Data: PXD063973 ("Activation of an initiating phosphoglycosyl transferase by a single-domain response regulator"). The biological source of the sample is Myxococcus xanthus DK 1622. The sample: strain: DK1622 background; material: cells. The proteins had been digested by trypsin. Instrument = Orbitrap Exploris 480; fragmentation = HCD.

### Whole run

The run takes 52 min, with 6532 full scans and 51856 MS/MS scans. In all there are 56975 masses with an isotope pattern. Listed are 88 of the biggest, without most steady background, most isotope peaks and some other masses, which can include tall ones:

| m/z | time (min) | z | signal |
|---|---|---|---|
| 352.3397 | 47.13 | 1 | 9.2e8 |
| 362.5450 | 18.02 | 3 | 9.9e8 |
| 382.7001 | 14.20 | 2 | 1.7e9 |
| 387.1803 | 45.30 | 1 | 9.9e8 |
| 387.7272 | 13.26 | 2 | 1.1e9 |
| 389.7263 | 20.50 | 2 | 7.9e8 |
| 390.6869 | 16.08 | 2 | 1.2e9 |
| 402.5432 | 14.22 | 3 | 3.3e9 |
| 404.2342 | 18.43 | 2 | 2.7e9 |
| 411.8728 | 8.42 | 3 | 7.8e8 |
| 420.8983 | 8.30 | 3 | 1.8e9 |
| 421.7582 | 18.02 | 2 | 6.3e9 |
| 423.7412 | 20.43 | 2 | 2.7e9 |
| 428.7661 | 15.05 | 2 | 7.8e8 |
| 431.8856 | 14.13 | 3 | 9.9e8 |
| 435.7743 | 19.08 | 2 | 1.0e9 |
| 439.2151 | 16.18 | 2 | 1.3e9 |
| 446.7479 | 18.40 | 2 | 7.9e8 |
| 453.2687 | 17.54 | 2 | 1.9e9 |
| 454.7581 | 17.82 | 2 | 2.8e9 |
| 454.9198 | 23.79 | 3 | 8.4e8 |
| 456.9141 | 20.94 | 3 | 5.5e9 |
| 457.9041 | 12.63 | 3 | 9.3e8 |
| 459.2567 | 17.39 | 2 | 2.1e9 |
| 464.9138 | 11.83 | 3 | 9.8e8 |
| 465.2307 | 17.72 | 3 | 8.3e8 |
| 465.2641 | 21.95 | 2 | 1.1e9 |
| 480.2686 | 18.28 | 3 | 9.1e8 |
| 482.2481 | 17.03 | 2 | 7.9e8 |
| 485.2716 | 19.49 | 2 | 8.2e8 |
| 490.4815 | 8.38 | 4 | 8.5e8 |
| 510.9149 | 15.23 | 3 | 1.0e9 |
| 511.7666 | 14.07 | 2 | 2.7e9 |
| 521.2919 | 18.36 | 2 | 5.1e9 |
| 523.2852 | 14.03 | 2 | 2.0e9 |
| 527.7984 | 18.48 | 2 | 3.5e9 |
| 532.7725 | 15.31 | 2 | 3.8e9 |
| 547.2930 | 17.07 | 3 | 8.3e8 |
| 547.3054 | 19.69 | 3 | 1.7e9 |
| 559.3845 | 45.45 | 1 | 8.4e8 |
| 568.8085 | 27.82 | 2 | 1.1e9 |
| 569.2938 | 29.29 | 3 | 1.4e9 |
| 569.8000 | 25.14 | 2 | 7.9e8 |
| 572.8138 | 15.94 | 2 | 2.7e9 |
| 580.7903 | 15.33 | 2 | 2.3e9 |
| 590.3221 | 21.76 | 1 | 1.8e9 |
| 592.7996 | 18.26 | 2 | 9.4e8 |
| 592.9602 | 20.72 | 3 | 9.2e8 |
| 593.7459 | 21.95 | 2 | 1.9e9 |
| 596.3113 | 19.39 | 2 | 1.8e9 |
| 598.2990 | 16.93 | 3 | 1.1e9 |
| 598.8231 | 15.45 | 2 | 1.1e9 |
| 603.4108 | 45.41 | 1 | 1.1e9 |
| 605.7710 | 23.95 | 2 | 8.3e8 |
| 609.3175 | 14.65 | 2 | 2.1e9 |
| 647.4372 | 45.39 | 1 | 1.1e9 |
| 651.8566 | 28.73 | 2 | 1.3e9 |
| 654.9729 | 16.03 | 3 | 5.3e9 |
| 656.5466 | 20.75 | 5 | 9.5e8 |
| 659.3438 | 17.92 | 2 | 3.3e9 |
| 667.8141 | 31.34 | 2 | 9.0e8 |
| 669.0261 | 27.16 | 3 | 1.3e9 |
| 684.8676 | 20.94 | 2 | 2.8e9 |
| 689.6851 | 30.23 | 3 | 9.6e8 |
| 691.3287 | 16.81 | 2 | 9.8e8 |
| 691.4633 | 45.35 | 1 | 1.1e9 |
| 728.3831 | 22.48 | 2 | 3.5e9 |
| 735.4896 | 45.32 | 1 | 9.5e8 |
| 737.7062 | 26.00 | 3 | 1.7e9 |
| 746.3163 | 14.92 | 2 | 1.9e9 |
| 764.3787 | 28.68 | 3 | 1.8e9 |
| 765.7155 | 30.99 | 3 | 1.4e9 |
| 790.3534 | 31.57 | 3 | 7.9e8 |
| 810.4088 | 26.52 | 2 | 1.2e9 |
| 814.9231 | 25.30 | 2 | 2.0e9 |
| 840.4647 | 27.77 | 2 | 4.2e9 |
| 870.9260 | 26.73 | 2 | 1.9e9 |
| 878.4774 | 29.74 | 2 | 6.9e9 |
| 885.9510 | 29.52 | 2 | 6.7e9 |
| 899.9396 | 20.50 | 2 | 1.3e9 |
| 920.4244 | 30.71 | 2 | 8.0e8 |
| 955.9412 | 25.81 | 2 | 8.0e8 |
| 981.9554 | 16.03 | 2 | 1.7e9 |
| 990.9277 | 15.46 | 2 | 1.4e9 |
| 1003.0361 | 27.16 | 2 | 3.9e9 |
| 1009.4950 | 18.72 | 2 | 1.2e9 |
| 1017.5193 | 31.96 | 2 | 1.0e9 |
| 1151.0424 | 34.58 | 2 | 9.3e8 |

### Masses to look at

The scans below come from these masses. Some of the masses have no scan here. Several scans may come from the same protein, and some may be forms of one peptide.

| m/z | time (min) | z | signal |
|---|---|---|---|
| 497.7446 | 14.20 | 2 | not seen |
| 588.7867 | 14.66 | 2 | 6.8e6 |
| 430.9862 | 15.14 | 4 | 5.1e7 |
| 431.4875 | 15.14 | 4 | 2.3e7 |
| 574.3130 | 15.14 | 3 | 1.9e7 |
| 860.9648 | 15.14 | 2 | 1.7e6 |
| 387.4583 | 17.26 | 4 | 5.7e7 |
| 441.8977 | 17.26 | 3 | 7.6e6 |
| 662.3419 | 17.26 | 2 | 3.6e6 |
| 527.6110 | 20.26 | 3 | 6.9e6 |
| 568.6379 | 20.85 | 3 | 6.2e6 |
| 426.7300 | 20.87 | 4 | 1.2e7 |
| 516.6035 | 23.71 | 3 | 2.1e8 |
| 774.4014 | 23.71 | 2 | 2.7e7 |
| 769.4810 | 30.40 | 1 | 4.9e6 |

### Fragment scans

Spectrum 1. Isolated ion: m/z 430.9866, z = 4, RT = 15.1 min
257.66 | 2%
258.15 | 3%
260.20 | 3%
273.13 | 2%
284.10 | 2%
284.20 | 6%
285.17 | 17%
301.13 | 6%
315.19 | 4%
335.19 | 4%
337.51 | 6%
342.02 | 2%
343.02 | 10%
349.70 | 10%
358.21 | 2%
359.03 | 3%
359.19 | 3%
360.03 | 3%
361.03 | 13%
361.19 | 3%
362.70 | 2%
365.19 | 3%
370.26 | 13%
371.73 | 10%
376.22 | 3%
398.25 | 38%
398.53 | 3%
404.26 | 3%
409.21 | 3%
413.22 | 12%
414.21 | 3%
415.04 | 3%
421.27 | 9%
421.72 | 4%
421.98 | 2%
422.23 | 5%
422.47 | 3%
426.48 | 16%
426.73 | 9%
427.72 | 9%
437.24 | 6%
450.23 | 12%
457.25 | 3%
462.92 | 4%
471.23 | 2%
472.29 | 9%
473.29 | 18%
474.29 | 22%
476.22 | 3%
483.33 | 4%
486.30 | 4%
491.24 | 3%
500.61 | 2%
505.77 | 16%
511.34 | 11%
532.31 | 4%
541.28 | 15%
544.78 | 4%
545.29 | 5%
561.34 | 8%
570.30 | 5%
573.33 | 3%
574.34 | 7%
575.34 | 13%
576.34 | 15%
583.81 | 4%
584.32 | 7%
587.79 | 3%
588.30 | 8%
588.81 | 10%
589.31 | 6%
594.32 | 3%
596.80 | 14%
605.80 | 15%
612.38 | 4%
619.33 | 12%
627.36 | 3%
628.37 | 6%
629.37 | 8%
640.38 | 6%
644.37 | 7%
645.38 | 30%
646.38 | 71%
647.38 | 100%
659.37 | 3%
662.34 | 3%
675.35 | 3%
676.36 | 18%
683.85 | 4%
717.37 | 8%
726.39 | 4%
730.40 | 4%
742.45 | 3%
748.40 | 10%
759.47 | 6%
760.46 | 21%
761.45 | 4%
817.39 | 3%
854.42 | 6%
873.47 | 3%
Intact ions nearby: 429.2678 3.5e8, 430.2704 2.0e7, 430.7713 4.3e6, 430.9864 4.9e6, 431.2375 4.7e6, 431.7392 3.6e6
Suggested sequence: QLLEAGVHFGHQTKR (probable, 90%)
Peak identities:
404.26,y3
335.19,y5++
726.39,y6
873.47,y7
437.24,y7++
505.77,y8++
337.51,y8+++
583.81,y10++
619.33,y11++
413.22,y11+++
683.85,y12++
257.66,y4-H2O++
258.15,y4-NH3++
675.35,y12-NH3++
594.32,b6-H2O
426.48,precursor-H2O++++
426.73,precursor-NH3++++

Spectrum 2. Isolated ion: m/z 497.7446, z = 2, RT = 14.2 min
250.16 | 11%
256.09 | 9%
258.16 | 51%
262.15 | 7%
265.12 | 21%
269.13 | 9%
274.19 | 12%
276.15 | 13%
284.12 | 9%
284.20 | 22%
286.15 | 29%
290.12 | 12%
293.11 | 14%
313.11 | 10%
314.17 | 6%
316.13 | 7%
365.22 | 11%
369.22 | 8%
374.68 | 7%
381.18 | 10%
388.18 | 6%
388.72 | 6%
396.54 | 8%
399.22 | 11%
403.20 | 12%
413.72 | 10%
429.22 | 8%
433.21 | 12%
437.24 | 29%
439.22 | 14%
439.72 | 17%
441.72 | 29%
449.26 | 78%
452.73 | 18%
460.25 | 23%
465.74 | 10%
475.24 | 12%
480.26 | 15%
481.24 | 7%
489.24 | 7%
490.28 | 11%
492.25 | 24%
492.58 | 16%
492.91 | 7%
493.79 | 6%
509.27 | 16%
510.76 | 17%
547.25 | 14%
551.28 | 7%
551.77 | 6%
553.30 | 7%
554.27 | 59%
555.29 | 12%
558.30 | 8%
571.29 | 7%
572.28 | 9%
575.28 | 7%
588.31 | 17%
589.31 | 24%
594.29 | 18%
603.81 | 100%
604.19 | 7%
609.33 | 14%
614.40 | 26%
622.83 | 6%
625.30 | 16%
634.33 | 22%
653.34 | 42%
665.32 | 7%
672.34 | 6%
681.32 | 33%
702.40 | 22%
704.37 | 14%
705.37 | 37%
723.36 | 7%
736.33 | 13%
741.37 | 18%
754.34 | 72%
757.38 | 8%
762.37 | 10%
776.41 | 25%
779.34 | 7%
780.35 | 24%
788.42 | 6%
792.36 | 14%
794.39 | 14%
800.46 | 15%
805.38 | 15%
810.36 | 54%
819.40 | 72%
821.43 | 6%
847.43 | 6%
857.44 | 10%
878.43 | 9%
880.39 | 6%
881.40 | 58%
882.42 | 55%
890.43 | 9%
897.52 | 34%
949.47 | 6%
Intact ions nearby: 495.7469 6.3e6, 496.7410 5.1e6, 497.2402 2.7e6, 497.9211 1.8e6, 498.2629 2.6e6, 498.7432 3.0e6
Suggested sequence: M[Oxidation]AAAGGITMR (probable, 90%)
Peak identities:
634.33,y6
705.37,y7
776.41,y8
847.43,y9
290.12,b3
465.74,precursor-CH4SO++
489.24,precursor-NH3++

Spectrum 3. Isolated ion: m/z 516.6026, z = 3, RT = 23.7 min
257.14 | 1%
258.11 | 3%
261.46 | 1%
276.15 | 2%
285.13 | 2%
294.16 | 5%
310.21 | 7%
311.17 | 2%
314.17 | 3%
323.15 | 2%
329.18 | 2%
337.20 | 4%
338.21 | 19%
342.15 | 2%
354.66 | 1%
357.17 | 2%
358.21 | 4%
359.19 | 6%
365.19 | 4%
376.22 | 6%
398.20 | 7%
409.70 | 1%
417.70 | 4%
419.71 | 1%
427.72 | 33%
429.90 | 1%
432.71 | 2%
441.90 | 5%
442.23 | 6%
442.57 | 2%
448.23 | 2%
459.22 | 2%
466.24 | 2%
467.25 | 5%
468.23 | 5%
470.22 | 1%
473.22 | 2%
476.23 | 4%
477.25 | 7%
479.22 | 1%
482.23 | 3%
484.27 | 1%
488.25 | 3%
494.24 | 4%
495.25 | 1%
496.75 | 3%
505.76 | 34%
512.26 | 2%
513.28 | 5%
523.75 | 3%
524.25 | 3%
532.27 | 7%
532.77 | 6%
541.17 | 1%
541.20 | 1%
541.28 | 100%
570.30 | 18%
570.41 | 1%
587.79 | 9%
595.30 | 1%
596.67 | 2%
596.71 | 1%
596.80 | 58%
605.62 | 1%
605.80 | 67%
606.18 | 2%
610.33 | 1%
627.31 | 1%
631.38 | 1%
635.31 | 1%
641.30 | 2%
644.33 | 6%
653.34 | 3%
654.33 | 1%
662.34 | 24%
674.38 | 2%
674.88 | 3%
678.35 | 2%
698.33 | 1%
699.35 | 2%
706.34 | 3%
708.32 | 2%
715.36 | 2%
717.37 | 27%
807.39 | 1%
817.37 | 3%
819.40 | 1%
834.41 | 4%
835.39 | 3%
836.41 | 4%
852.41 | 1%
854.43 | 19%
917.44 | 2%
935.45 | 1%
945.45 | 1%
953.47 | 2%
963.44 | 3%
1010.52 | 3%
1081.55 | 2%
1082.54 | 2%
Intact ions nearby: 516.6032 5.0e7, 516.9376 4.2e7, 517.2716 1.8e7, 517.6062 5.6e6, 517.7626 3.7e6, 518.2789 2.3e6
Suggested sequence: [Gln->pyro-Glu]-QLLEAGVHFGHQTK (confident, 99%)
Peak identities:
376.22,y3
513.28,y4
257.14,y4++
570.30,y5
717.37,y6
359.19,y6++
854.43,y7
427.72,y7++
477.25,y8++
1010.52,y9
505.76,y9++
1081.55,y10
541.28,y10++
605.80,y11++
662.34,y12++
441.90,y12+++
338.21,b3
467.25,b4
358.21,y3-H2O
699.35,y6-H2O
836.41,y7-H2O
496.75,y9-H2O++
532.27,y10-H2O++
532.77,y10-NH3++
596.80,y11-H2O++
653.34,y12-H2O++
310.21,a3
258.11,internal-EAG
285.13,internal-HF
294.16,internal-GVH
314.17,internal-LEA
323.15,internal-GHQ
342.15,internal-HFG
357.17,internal-EAGV
365.19,internal-AGVH
470.22,internal-FGHQ
479.22,internal-HFGH
442.23,y12+++ M+1

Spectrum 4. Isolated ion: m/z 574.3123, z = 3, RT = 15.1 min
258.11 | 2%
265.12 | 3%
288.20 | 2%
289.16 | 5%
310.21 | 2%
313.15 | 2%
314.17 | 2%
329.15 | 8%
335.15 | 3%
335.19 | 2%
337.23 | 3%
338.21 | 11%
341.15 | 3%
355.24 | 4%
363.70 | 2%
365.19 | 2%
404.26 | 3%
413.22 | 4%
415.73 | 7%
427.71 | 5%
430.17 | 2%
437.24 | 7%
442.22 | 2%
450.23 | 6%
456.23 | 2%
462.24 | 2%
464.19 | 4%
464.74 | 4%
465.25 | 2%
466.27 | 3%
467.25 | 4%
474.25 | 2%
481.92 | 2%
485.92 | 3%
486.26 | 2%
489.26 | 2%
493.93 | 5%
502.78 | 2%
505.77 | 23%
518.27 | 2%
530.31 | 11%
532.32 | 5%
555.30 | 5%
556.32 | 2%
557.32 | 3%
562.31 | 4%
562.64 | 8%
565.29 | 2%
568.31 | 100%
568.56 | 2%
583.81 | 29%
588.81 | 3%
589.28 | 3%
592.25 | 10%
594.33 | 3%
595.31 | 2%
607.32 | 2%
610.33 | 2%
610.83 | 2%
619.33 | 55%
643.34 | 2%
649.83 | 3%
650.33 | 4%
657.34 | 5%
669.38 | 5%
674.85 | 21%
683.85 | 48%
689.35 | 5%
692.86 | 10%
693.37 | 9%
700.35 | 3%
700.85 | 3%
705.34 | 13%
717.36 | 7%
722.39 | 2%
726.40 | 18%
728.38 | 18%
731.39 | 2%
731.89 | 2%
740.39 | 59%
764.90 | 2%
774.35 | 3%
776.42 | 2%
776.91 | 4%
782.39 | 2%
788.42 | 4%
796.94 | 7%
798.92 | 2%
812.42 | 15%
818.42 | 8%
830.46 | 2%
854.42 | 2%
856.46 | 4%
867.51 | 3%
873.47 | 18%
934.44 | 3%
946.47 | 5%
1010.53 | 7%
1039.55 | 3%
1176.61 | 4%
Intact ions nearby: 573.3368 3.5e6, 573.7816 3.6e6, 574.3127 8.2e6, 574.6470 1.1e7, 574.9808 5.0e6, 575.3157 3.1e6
The same neutral mass as scan 1, at another charge and at about the same time. The peaks in common include scan 1's y5++, y6, y7, y7++, y8++, y10++, y11++ and y12++.
Suggested sequence: QLLEAGVHFGHQTKR (confident, 99%)
Peak identities:
404.26,y3
532.32,y4
669.38,y5
335.19,y5++
726.40,y6
363.70,y6++
873.47,y7
437.24,y7++
1010.53,y8
505.77,y8++
583.81,y10++
619.33,y11++
683.85,y12++
456.23,y12+++
740.39,y13++
493.93,y13+++
796.94,y14++
355.24,b3
595.31,b11++
610.33,y11-H2O++
674.85,y12-H2O++
731.39,y13-H2O++
731.89,y13-NH3++
788.42,y14-NH3++
338.21,b3-NH3
466.27,b4-H2O
467.25,b4-NH3
594.33,b6-H2O
830.46,b8-H2O
415.73,b8-H2O++
489.26,b9-H2O++
650.33,b12-H2O++
764.90,b14-H2O++
568.31,precursor-H2O+++
258.11,internal-EAG
314.17,internal-LEA
365.19,internal-AGVH
610.83,y11-H2O++ M+1
Probable second peptide in the scan: AEQLLQEC[Carbamidomethyl]R, charge 2, m/z 573.78; its peaks: b3 329.15, y2 335.15, y3 464.19, y4 592.25, y5 705.34, b7 812.42, y6 818.42, y7 946.47

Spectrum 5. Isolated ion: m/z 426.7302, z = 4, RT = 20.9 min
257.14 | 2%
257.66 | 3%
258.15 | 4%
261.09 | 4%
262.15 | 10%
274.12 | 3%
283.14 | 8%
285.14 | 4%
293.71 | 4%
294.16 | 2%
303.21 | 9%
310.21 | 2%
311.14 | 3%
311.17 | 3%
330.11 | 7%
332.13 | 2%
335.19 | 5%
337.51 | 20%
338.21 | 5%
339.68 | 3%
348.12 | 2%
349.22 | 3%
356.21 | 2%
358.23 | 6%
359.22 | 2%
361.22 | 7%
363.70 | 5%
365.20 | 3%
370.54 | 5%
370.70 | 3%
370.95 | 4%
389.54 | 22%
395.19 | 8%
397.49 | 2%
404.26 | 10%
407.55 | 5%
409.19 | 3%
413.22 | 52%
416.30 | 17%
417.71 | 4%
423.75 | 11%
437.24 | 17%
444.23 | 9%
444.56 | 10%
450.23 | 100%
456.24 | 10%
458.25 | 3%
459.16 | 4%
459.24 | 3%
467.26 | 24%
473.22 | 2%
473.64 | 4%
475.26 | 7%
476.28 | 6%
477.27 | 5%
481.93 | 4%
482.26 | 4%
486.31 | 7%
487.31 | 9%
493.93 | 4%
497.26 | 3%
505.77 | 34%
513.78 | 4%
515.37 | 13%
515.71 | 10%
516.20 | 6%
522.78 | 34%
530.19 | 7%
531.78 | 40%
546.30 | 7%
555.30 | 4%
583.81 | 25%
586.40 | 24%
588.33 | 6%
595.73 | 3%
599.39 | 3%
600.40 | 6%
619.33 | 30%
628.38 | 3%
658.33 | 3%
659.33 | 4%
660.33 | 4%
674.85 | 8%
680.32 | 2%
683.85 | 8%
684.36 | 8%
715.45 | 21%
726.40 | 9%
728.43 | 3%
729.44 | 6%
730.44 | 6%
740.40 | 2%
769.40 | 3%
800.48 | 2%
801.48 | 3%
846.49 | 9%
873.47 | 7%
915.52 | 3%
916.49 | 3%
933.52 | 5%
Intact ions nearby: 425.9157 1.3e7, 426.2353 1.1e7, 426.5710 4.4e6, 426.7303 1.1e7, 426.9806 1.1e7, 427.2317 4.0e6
Relative to scan 4, the neutral mass is about 17.02 Da lighter. Recurring here: that scan's y7++, y8++, y10++, y11++, y12++, y12+++, y13++ and y13+++.
Suggested sequence: [Gln->pyro-Glu]-QLLEAGVHFGHQTKR (confident, 99%)
Peak identities:
303.21,y2
404.26,y3
335.19,y5++
726.40,y6
363.70,y6++
873.47,y7
437.24,y7++
505.77,y8++
337.51,y8+++
555.30,y9++
370.54,y9+++
583.81,y10++
389.54,y10+++
619.33,y11++
413.22,y11+++
683.85,y12++
456.24,y12+++
740.40,y13++
493.93,y13+++
370.70,y13++++
257.66,y4-H2O++
258.15,y4-NH3++
546.30,y9-H2O++
674.85,y12-H2O++
310.21,a3
294.16,internal-GVH
370.95,y13++++ M+1
684.36,y12++ M+1
Probable second peptide in the scan: TLESMEAVIKR, charge 3, m/z 426.24; its peaks: y3 416.30, y4 515.37, y5 586.40, y6 715.45, y7 846.49, y8 933.52

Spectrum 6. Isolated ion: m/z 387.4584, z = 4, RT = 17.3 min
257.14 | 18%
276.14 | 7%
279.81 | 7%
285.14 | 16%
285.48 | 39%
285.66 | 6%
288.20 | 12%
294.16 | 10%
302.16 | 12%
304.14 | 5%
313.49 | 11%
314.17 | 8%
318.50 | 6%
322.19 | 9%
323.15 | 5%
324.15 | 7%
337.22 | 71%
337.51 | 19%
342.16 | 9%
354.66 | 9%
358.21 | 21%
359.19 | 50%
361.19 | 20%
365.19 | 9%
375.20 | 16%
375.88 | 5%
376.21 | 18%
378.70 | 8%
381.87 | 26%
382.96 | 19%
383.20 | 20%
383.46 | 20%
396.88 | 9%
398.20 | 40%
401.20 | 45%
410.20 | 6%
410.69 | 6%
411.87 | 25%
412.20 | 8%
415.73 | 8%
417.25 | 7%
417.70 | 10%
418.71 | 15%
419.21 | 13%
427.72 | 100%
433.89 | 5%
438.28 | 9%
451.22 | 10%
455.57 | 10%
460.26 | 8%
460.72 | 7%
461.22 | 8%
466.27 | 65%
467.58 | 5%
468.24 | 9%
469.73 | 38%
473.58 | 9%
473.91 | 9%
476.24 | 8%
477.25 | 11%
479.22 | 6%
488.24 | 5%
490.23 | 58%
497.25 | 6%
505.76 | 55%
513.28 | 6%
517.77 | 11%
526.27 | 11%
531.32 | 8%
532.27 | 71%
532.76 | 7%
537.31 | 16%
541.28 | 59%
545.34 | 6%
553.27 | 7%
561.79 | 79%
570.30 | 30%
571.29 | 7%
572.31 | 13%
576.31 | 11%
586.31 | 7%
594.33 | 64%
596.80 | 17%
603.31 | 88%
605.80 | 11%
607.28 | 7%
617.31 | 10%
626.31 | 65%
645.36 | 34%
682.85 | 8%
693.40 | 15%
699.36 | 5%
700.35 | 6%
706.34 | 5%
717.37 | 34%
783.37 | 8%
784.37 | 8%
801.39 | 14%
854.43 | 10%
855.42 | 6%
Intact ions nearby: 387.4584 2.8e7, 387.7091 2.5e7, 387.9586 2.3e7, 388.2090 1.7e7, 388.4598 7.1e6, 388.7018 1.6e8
Against scan 3, this peptide measures about 0.98 Da lighter. Shared peaks include scan 3's y5, y6, y6++, y7, y7++, y8++, y9++ and y10++. Moved by the same mass: that scan's b4 to 466.27.
Suggested sequence: QLLE[Dehydrated]AGVHFGHQTK (probable, 85%); alternatively none of these (unlikely, 15%)
Peak identities:
376.21,y3
513.28,y4
257.14,y4++
570.30,y5
285.66,y5++
717.37,y6
359.19,y6++
854.43,y7
427.72,y7++
285.48,y7+++
477.25,y8++
318.50,y8+++
505.76,y9++
337.51,y9+++
541.28,y10++
361.19,y10+++
596.80,y11++
398.20,y11+++
466.27,b4
537.31,b5
594.33,b6
693.40,b7
415.73,b8++
517.77,b10++
586.31,b11++
433.89,b12+++
467.58,b13+++
358.21,y3-H2O
553.27,y5-NH3
699.36,y6-H2O
700.35,y6-NH3
418.71,y7-H2O++
419.21,y7-NH3++
468.24,y8-H2O++
497.25,y9-NH3++
532.27,y10-H2O++
532.76,y10-NH3++
337.22,b3-H2O
576.31,b6-H2O
382.96,precursor-H2O++++
383.20,precursor-NH3++++
285.14,internal-HF
294.16,internal-GVH
323.15,internal-GHQ
342.16,internal-HFG
365.19,internal-AGVH
479.22,internal-HFGH
383.46,precursor-NH3++++ M+1

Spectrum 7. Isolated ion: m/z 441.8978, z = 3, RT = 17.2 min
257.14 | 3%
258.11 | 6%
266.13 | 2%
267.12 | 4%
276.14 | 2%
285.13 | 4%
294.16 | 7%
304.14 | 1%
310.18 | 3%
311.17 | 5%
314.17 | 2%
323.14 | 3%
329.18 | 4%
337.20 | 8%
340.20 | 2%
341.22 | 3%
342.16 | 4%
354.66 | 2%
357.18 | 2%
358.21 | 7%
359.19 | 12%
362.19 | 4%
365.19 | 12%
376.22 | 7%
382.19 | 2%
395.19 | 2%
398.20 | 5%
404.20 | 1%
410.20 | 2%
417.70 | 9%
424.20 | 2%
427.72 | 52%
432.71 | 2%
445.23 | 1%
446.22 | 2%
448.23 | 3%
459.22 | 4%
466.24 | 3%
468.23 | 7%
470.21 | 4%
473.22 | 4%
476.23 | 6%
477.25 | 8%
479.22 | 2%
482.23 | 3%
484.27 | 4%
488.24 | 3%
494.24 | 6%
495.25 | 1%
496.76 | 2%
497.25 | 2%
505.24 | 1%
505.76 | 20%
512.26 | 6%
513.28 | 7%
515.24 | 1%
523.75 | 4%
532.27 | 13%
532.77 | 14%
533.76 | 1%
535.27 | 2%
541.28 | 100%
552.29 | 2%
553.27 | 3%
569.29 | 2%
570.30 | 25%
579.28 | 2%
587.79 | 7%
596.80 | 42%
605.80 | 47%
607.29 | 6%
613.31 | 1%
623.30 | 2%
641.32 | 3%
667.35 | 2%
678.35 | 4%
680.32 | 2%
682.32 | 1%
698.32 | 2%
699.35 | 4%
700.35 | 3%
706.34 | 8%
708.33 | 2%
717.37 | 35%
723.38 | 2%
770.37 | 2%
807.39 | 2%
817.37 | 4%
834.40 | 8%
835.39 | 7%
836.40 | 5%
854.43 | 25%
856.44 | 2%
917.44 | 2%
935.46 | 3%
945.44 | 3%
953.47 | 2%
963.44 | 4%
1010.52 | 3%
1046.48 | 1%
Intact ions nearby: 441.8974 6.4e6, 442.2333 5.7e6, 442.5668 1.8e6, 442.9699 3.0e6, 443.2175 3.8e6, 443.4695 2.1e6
Relative to scan 6, this peptide measures about 223.13 Da lighter. The two peak together, so the shorter may have broken off the longer in the ion source. The peaks in common include that scan's y5, y6, y6++, y7, y7++, y8++, y9++ and y10++. Moved by the same mass: that scan's b5 to 314.17 (b3 here).
Suggested sequence: LEAGVHFGHQTK (confident, 99%)
Peak identities:
376.22,y3
513.28,y4
257.14,y4++
570.30,y5
717.37,y6
359.19,y6++
854.43,y7
427.72,y7++
477.25,y8++
1010.52,y9
505.76,y9++
541.28,y10++
605.80,y11++
404.20,y11+++
314.17,b3
358.21,y3-H2O
552.29,y5-H2O
699.35,y6-H2O
700.35,y6-NH3
496.76,y9-H2O++
497.25,y9-NH3++
532.27,y10-H2O++
532.77,y10-NH3++
596.80,y11-H2O++
258.11,internal-EAG
266.13,internal-HQ
285.13,internal-HF
294.16,internal-GVH
323.14,internal-GHQ
342.16,internal-HFG
357.18,internal-EAGV
365.19,internal-AGVH
424.20,internal-GHQT
470.21,internal-FGHQ
479.22,internal-HFGH

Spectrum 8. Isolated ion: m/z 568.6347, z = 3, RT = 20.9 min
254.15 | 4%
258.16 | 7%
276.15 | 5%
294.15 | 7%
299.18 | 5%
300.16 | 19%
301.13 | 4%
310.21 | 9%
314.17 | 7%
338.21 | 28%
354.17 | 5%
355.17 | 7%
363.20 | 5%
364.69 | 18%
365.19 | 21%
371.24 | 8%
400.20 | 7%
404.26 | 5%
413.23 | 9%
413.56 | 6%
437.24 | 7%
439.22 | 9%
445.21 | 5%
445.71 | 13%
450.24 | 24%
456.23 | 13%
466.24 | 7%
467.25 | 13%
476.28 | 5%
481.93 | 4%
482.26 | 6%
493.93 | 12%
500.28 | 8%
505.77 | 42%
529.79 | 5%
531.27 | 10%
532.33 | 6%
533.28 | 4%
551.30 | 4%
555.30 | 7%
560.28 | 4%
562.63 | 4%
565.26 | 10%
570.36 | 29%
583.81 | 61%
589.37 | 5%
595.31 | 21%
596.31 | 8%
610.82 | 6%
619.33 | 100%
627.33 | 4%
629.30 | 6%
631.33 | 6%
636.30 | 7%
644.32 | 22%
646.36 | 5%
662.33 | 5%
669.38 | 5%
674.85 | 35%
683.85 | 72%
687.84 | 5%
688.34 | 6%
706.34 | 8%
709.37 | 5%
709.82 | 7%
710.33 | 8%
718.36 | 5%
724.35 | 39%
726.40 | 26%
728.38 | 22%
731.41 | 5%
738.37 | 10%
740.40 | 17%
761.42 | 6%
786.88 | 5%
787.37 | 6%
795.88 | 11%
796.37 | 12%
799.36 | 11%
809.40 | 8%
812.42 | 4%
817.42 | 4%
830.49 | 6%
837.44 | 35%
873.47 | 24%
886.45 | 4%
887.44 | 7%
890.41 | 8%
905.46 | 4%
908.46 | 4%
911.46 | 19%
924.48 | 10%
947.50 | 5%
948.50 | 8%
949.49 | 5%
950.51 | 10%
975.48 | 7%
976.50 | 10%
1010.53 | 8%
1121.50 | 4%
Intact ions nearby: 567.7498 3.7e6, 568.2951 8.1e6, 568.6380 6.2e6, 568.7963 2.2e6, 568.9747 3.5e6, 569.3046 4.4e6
The same neutral mass as scan 5, at another charge and at about the same time. Shared peaks include scan 5's y7++, y8++, y9++, y10++, y11++, y12++, y13++ and y13+++.
Suggested sequence: [Gln->pyro-Glu]-QLLEAGVHFGHQTKR (confident, 99%)
Peak identities:
404.26,y3
669.38,y5
726.40,y6
873.47,y7
437.24,y7++
1010.53,y8
505.77,y8++
555.30,y9++
583.81,y10++
619.33,y11++
683.85,y12++
740.40,y13++
493.93,y13+++
338.21,b3
467.25,b4
595.31,b6
610.82,y11-NH3++
674.85,y12-H2O++
310.21,a3
294.15,internal-GVH
314.17,internal-LEA
365.19,internal-AGVH

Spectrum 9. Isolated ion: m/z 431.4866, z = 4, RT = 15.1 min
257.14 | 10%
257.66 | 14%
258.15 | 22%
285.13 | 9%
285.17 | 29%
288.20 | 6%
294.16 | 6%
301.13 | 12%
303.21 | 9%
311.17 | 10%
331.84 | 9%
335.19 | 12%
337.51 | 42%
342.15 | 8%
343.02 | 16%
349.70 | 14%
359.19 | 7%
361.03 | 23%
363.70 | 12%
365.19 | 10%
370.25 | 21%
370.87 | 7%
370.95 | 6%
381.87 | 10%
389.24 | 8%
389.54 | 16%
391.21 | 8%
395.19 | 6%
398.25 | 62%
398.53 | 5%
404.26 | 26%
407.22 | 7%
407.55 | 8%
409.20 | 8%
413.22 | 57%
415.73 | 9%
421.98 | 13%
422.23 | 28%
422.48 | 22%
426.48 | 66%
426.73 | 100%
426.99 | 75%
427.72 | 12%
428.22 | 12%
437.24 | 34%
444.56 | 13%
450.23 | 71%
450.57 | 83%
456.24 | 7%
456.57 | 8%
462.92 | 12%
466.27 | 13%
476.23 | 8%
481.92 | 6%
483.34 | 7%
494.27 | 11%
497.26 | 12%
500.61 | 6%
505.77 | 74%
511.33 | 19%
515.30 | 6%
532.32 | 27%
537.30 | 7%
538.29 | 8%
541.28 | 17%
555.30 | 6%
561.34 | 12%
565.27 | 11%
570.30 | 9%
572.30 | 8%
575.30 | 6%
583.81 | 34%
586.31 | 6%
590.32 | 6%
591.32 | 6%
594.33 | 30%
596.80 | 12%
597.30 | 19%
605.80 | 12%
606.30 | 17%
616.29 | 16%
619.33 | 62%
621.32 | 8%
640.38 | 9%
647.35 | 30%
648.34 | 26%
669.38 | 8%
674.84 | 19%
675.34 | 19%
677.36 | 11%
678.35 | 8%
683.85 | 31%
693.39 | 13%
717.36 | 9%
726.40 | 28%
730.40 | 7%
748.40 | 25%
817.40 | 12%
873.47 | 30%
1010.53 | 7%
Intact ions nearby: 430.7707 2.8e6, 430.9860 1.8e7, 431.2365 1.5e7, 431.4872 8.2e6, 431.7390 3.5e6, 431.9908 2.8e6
Suggested sequence: QLLEAGVHFGHQTKR at M+2 (confident, 99%)
Peak identities:
303.21,y2
404.26,y3
532.32,y4
669.38,y5
335.19,y5++
726.40,y6
363.70,y6++
873.47,y7
437.24,y7++
1010.53,y8
505.77,y8++
337.51,y8+++
555.30,y9++
583.81,y10++
389.54,y10+++
619.33,y11++
413.22,y11+++
683.85,y12++
456.24,y12+++
515.30,y4-NH3
257.66,y4-H2O++
258.15,y4-NH3++
497.26,y8-NH3++
575.30,y10-NH3++
674.84,y12-H2O++
675.34,y12-NH3++
466.27,b4-H2O
537.30,b5-H2O
538.29,b5-NH3
594.33,b6-H2O
693.39,b7-H2O
415.73,b8-H2O++
586.31,b11-H2O++
426.48,precursor-H2O++++
426.73,precursor-NH3++++
257.14,internal-HF-CO
285.13,internal-HF
294.16,internal-GVH
342.15,internal-HFG
365.19,internal-AGVH
426.99,precursor-NH3++++ M+1
456.57,y12+++ M+1

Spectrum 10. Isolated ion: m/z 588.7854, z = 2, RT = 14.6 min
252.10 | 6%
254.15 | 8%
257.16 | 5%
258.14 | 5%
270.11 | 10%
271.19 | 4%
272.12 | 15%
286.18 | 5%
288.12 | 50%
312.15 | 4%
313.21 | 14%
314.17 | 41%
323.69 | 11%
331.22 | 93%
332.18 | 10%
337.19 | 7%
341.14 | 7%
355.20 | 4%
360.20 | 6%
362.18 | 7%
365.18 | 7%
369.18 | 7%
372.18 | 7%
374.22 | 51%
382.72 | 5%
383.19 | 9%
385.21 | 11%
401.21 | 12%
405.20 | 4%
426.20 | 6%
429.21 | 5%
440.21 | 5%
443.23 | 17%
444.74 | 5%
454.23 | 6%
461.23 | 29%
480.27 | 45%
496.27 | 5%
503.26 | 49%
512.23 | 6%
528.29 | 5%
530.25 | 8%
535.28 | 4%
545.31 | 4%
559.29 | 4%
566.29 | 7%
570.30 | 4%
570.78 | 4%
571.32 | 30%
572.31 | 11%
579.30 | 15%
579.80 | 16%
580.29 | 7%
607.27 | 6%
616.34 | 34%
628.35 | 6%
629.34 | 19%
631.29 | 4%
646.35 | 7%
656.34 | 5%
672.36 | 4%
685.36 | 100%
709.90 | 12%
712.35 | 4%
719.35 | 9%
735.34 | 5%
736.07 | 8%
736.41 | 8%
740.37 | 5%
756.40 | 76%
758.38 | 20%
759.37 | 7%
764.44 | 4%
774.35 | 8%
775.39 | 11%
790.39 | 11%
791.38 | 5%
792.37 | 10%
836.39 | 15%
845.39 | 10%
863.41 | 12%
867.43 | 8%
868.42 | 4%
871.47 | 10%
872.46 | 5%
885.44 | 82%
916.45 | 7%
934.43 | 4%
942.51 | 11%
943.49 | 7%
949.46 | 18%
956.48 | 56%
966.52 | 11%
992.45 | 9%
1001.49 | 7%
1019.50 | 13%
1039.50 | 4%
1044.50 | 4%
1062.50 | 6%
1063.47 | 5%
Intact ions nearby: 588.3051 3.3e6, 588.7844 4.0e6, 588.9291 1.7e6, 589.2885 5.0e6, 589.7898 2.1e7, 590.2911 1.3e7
Suggested sequence: IAESC[Carbamidomethyl]LEGAAR (confident, 99%)
Peak identities:
374.22,y4
503.26,y5
616.34,y6
863.41,y8
992.45,y9
1063.47,y10
314.17,b3
401.21,b4
845.39,y8-H2O
383.19,b4-H2O
286.18,a3
580.29,precursor-NH3++

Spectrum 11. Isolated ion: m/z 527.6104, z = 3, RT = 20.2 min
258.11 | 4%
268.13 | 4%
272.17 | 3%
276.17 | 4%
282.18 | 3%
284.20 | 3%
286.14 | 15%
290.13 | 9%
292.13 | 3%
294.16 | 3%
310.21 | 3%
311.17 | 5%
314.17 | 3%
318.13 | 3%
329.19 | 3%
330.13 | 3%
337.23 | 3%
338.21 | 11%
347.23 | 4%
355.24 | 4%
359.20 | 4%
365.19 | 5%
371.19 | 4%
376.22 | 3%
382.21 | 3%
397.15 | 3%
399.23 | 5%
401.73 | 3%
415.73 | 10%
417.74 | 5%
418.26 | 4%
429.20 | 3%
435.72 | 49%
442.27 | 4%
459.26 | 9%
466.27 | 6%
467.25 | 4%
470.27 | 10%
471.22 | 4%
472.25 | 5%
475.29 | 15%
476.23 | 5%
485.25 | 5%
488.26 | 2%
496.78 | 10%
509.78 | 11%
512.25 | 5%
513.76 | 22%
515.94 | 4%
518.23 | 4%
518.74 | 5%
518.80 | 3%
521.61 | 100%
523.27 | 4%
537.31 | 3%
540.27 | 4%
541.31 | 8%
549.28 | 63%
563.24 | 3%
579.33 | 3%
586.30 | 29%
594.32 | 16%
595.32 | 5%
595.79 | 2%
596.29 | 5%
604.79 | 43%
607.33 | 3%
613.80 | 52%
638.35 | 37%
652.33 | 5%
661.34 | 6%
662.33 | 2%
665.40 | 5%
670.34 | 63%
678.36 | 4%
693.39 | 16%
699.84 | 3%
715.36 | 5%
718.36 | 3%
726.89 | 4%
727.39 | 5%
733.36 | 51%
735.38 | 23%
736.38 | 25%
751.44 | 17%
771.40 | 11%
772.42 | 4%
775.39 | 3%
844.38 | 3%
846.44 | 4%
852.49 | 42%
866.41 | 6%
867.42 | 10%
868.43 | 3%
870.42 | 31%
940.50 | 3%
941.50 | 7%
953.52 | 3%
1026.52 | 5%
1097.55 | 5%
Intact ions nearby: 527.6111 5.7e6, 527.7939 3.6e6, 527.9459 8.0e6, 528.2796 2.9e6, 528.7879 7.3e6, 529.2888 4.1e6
Compared with scan 4, the neutral mass is about 140.11 Da lighter. Shared peaks include that scan's b3. Shifted by that mass, divided by the ion's charge: that scan's y6 to 586.30 (y5 here), y7 to 733.36 (y6 here), y8 to 870.42 (y7 here), y8++ to 435.72 (y7++ here), y10++ to 513.76 (y9++ here).
Suggested sequence: QLLEAGVHFGH[Oxidation]QTK (likely, 70%); alternatively none of these (unlikely, 30%)
Peak identities:
376.22,y3
586.30,y5
733.36,y6
870.42,y7
435.72,y7++
485.25,y8++
1026.52,y9
513.76,y9++
1097.55,y10
549.28,y10++
613.80,y11++
670.34,y12++
726.89,y13++
355.24,b3
715.36,y6-H2O
540.27,y10-H2O++
604.79,y11-H2O++
661.34,y12-H2O++
337.23,b3-H2O
338.21,b3-NH3
466.27,b4-H2O
467.25,b4-NH3
537.31,b5-H2O
594.32,b6-H2O
693.39,b7-H2O
415.73,b8-H2O++
521.61,precursor-H2O+++
258.11,internal-EAG
294.16,internal-GVH
314.17,internal-LEA
371.19,internal-LEAG
727.39,y13++ M+1

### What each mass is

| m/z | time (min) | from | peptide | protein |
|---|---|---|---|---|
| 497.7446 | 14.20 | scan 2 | M[Oxidation]AAAGGITMR | rpsB |
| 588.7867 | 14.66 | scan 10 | IAESC[Carbamidomethyl]LEGAAR | a variant or close relative of rpsB |
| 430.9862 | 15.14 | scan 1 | QLLEAGVHFGHQTKR | rpsB |
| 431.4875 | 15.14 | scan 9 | QLLEAGVHFGHQTKR at M+2 | rpsB |
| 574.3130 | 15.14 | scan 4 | QLLEAGVHFGHQTKR | rpsB |
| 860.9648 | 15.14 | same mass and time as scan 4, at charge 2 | QLLEAGVHFGHQTKR | rpsB |
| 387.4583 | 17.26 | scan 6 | QLLE[Dehydrated]AGVHFGHQTK | rpsB |
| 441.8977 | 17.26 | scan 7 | LEAGVHFGHQTK | rpsB |
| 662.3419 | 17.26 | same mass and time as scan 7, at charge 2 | LEAGVHFGHQTK | rpsB |
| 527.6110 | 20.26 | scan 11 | QLLEAGVHFGH[Oxidation]QTK (uncertain) | rpsB, if the peptide is right |
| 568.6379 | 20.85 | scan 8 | [Gln->pyro-Glu]-QLLEAGVHFGHQTKR | rpsB |
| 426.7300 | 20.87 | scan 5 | [Gln->pyro-Glu]-QLLEAGVHFGHQTKR | rpsB |
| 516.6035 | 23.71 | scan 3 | [Gln->pyro-Glu]-QLLEAGVHFGHQTK | rpsB |
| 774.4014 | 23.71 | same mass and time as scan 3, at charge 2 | [Gln->pyro-Glu]-QLLEAGVHFGHQTK | rpsB |
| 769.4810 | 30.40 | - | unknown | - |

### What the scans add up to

- Scans 1, 2, 3, 4, 5, 6, 7, 8, 9 and 10: 5 peptides of Small ribosomal subunit protein uS2 (rpsB, Q1D1H9) or of its close relatives. Scan 11 may belong here too.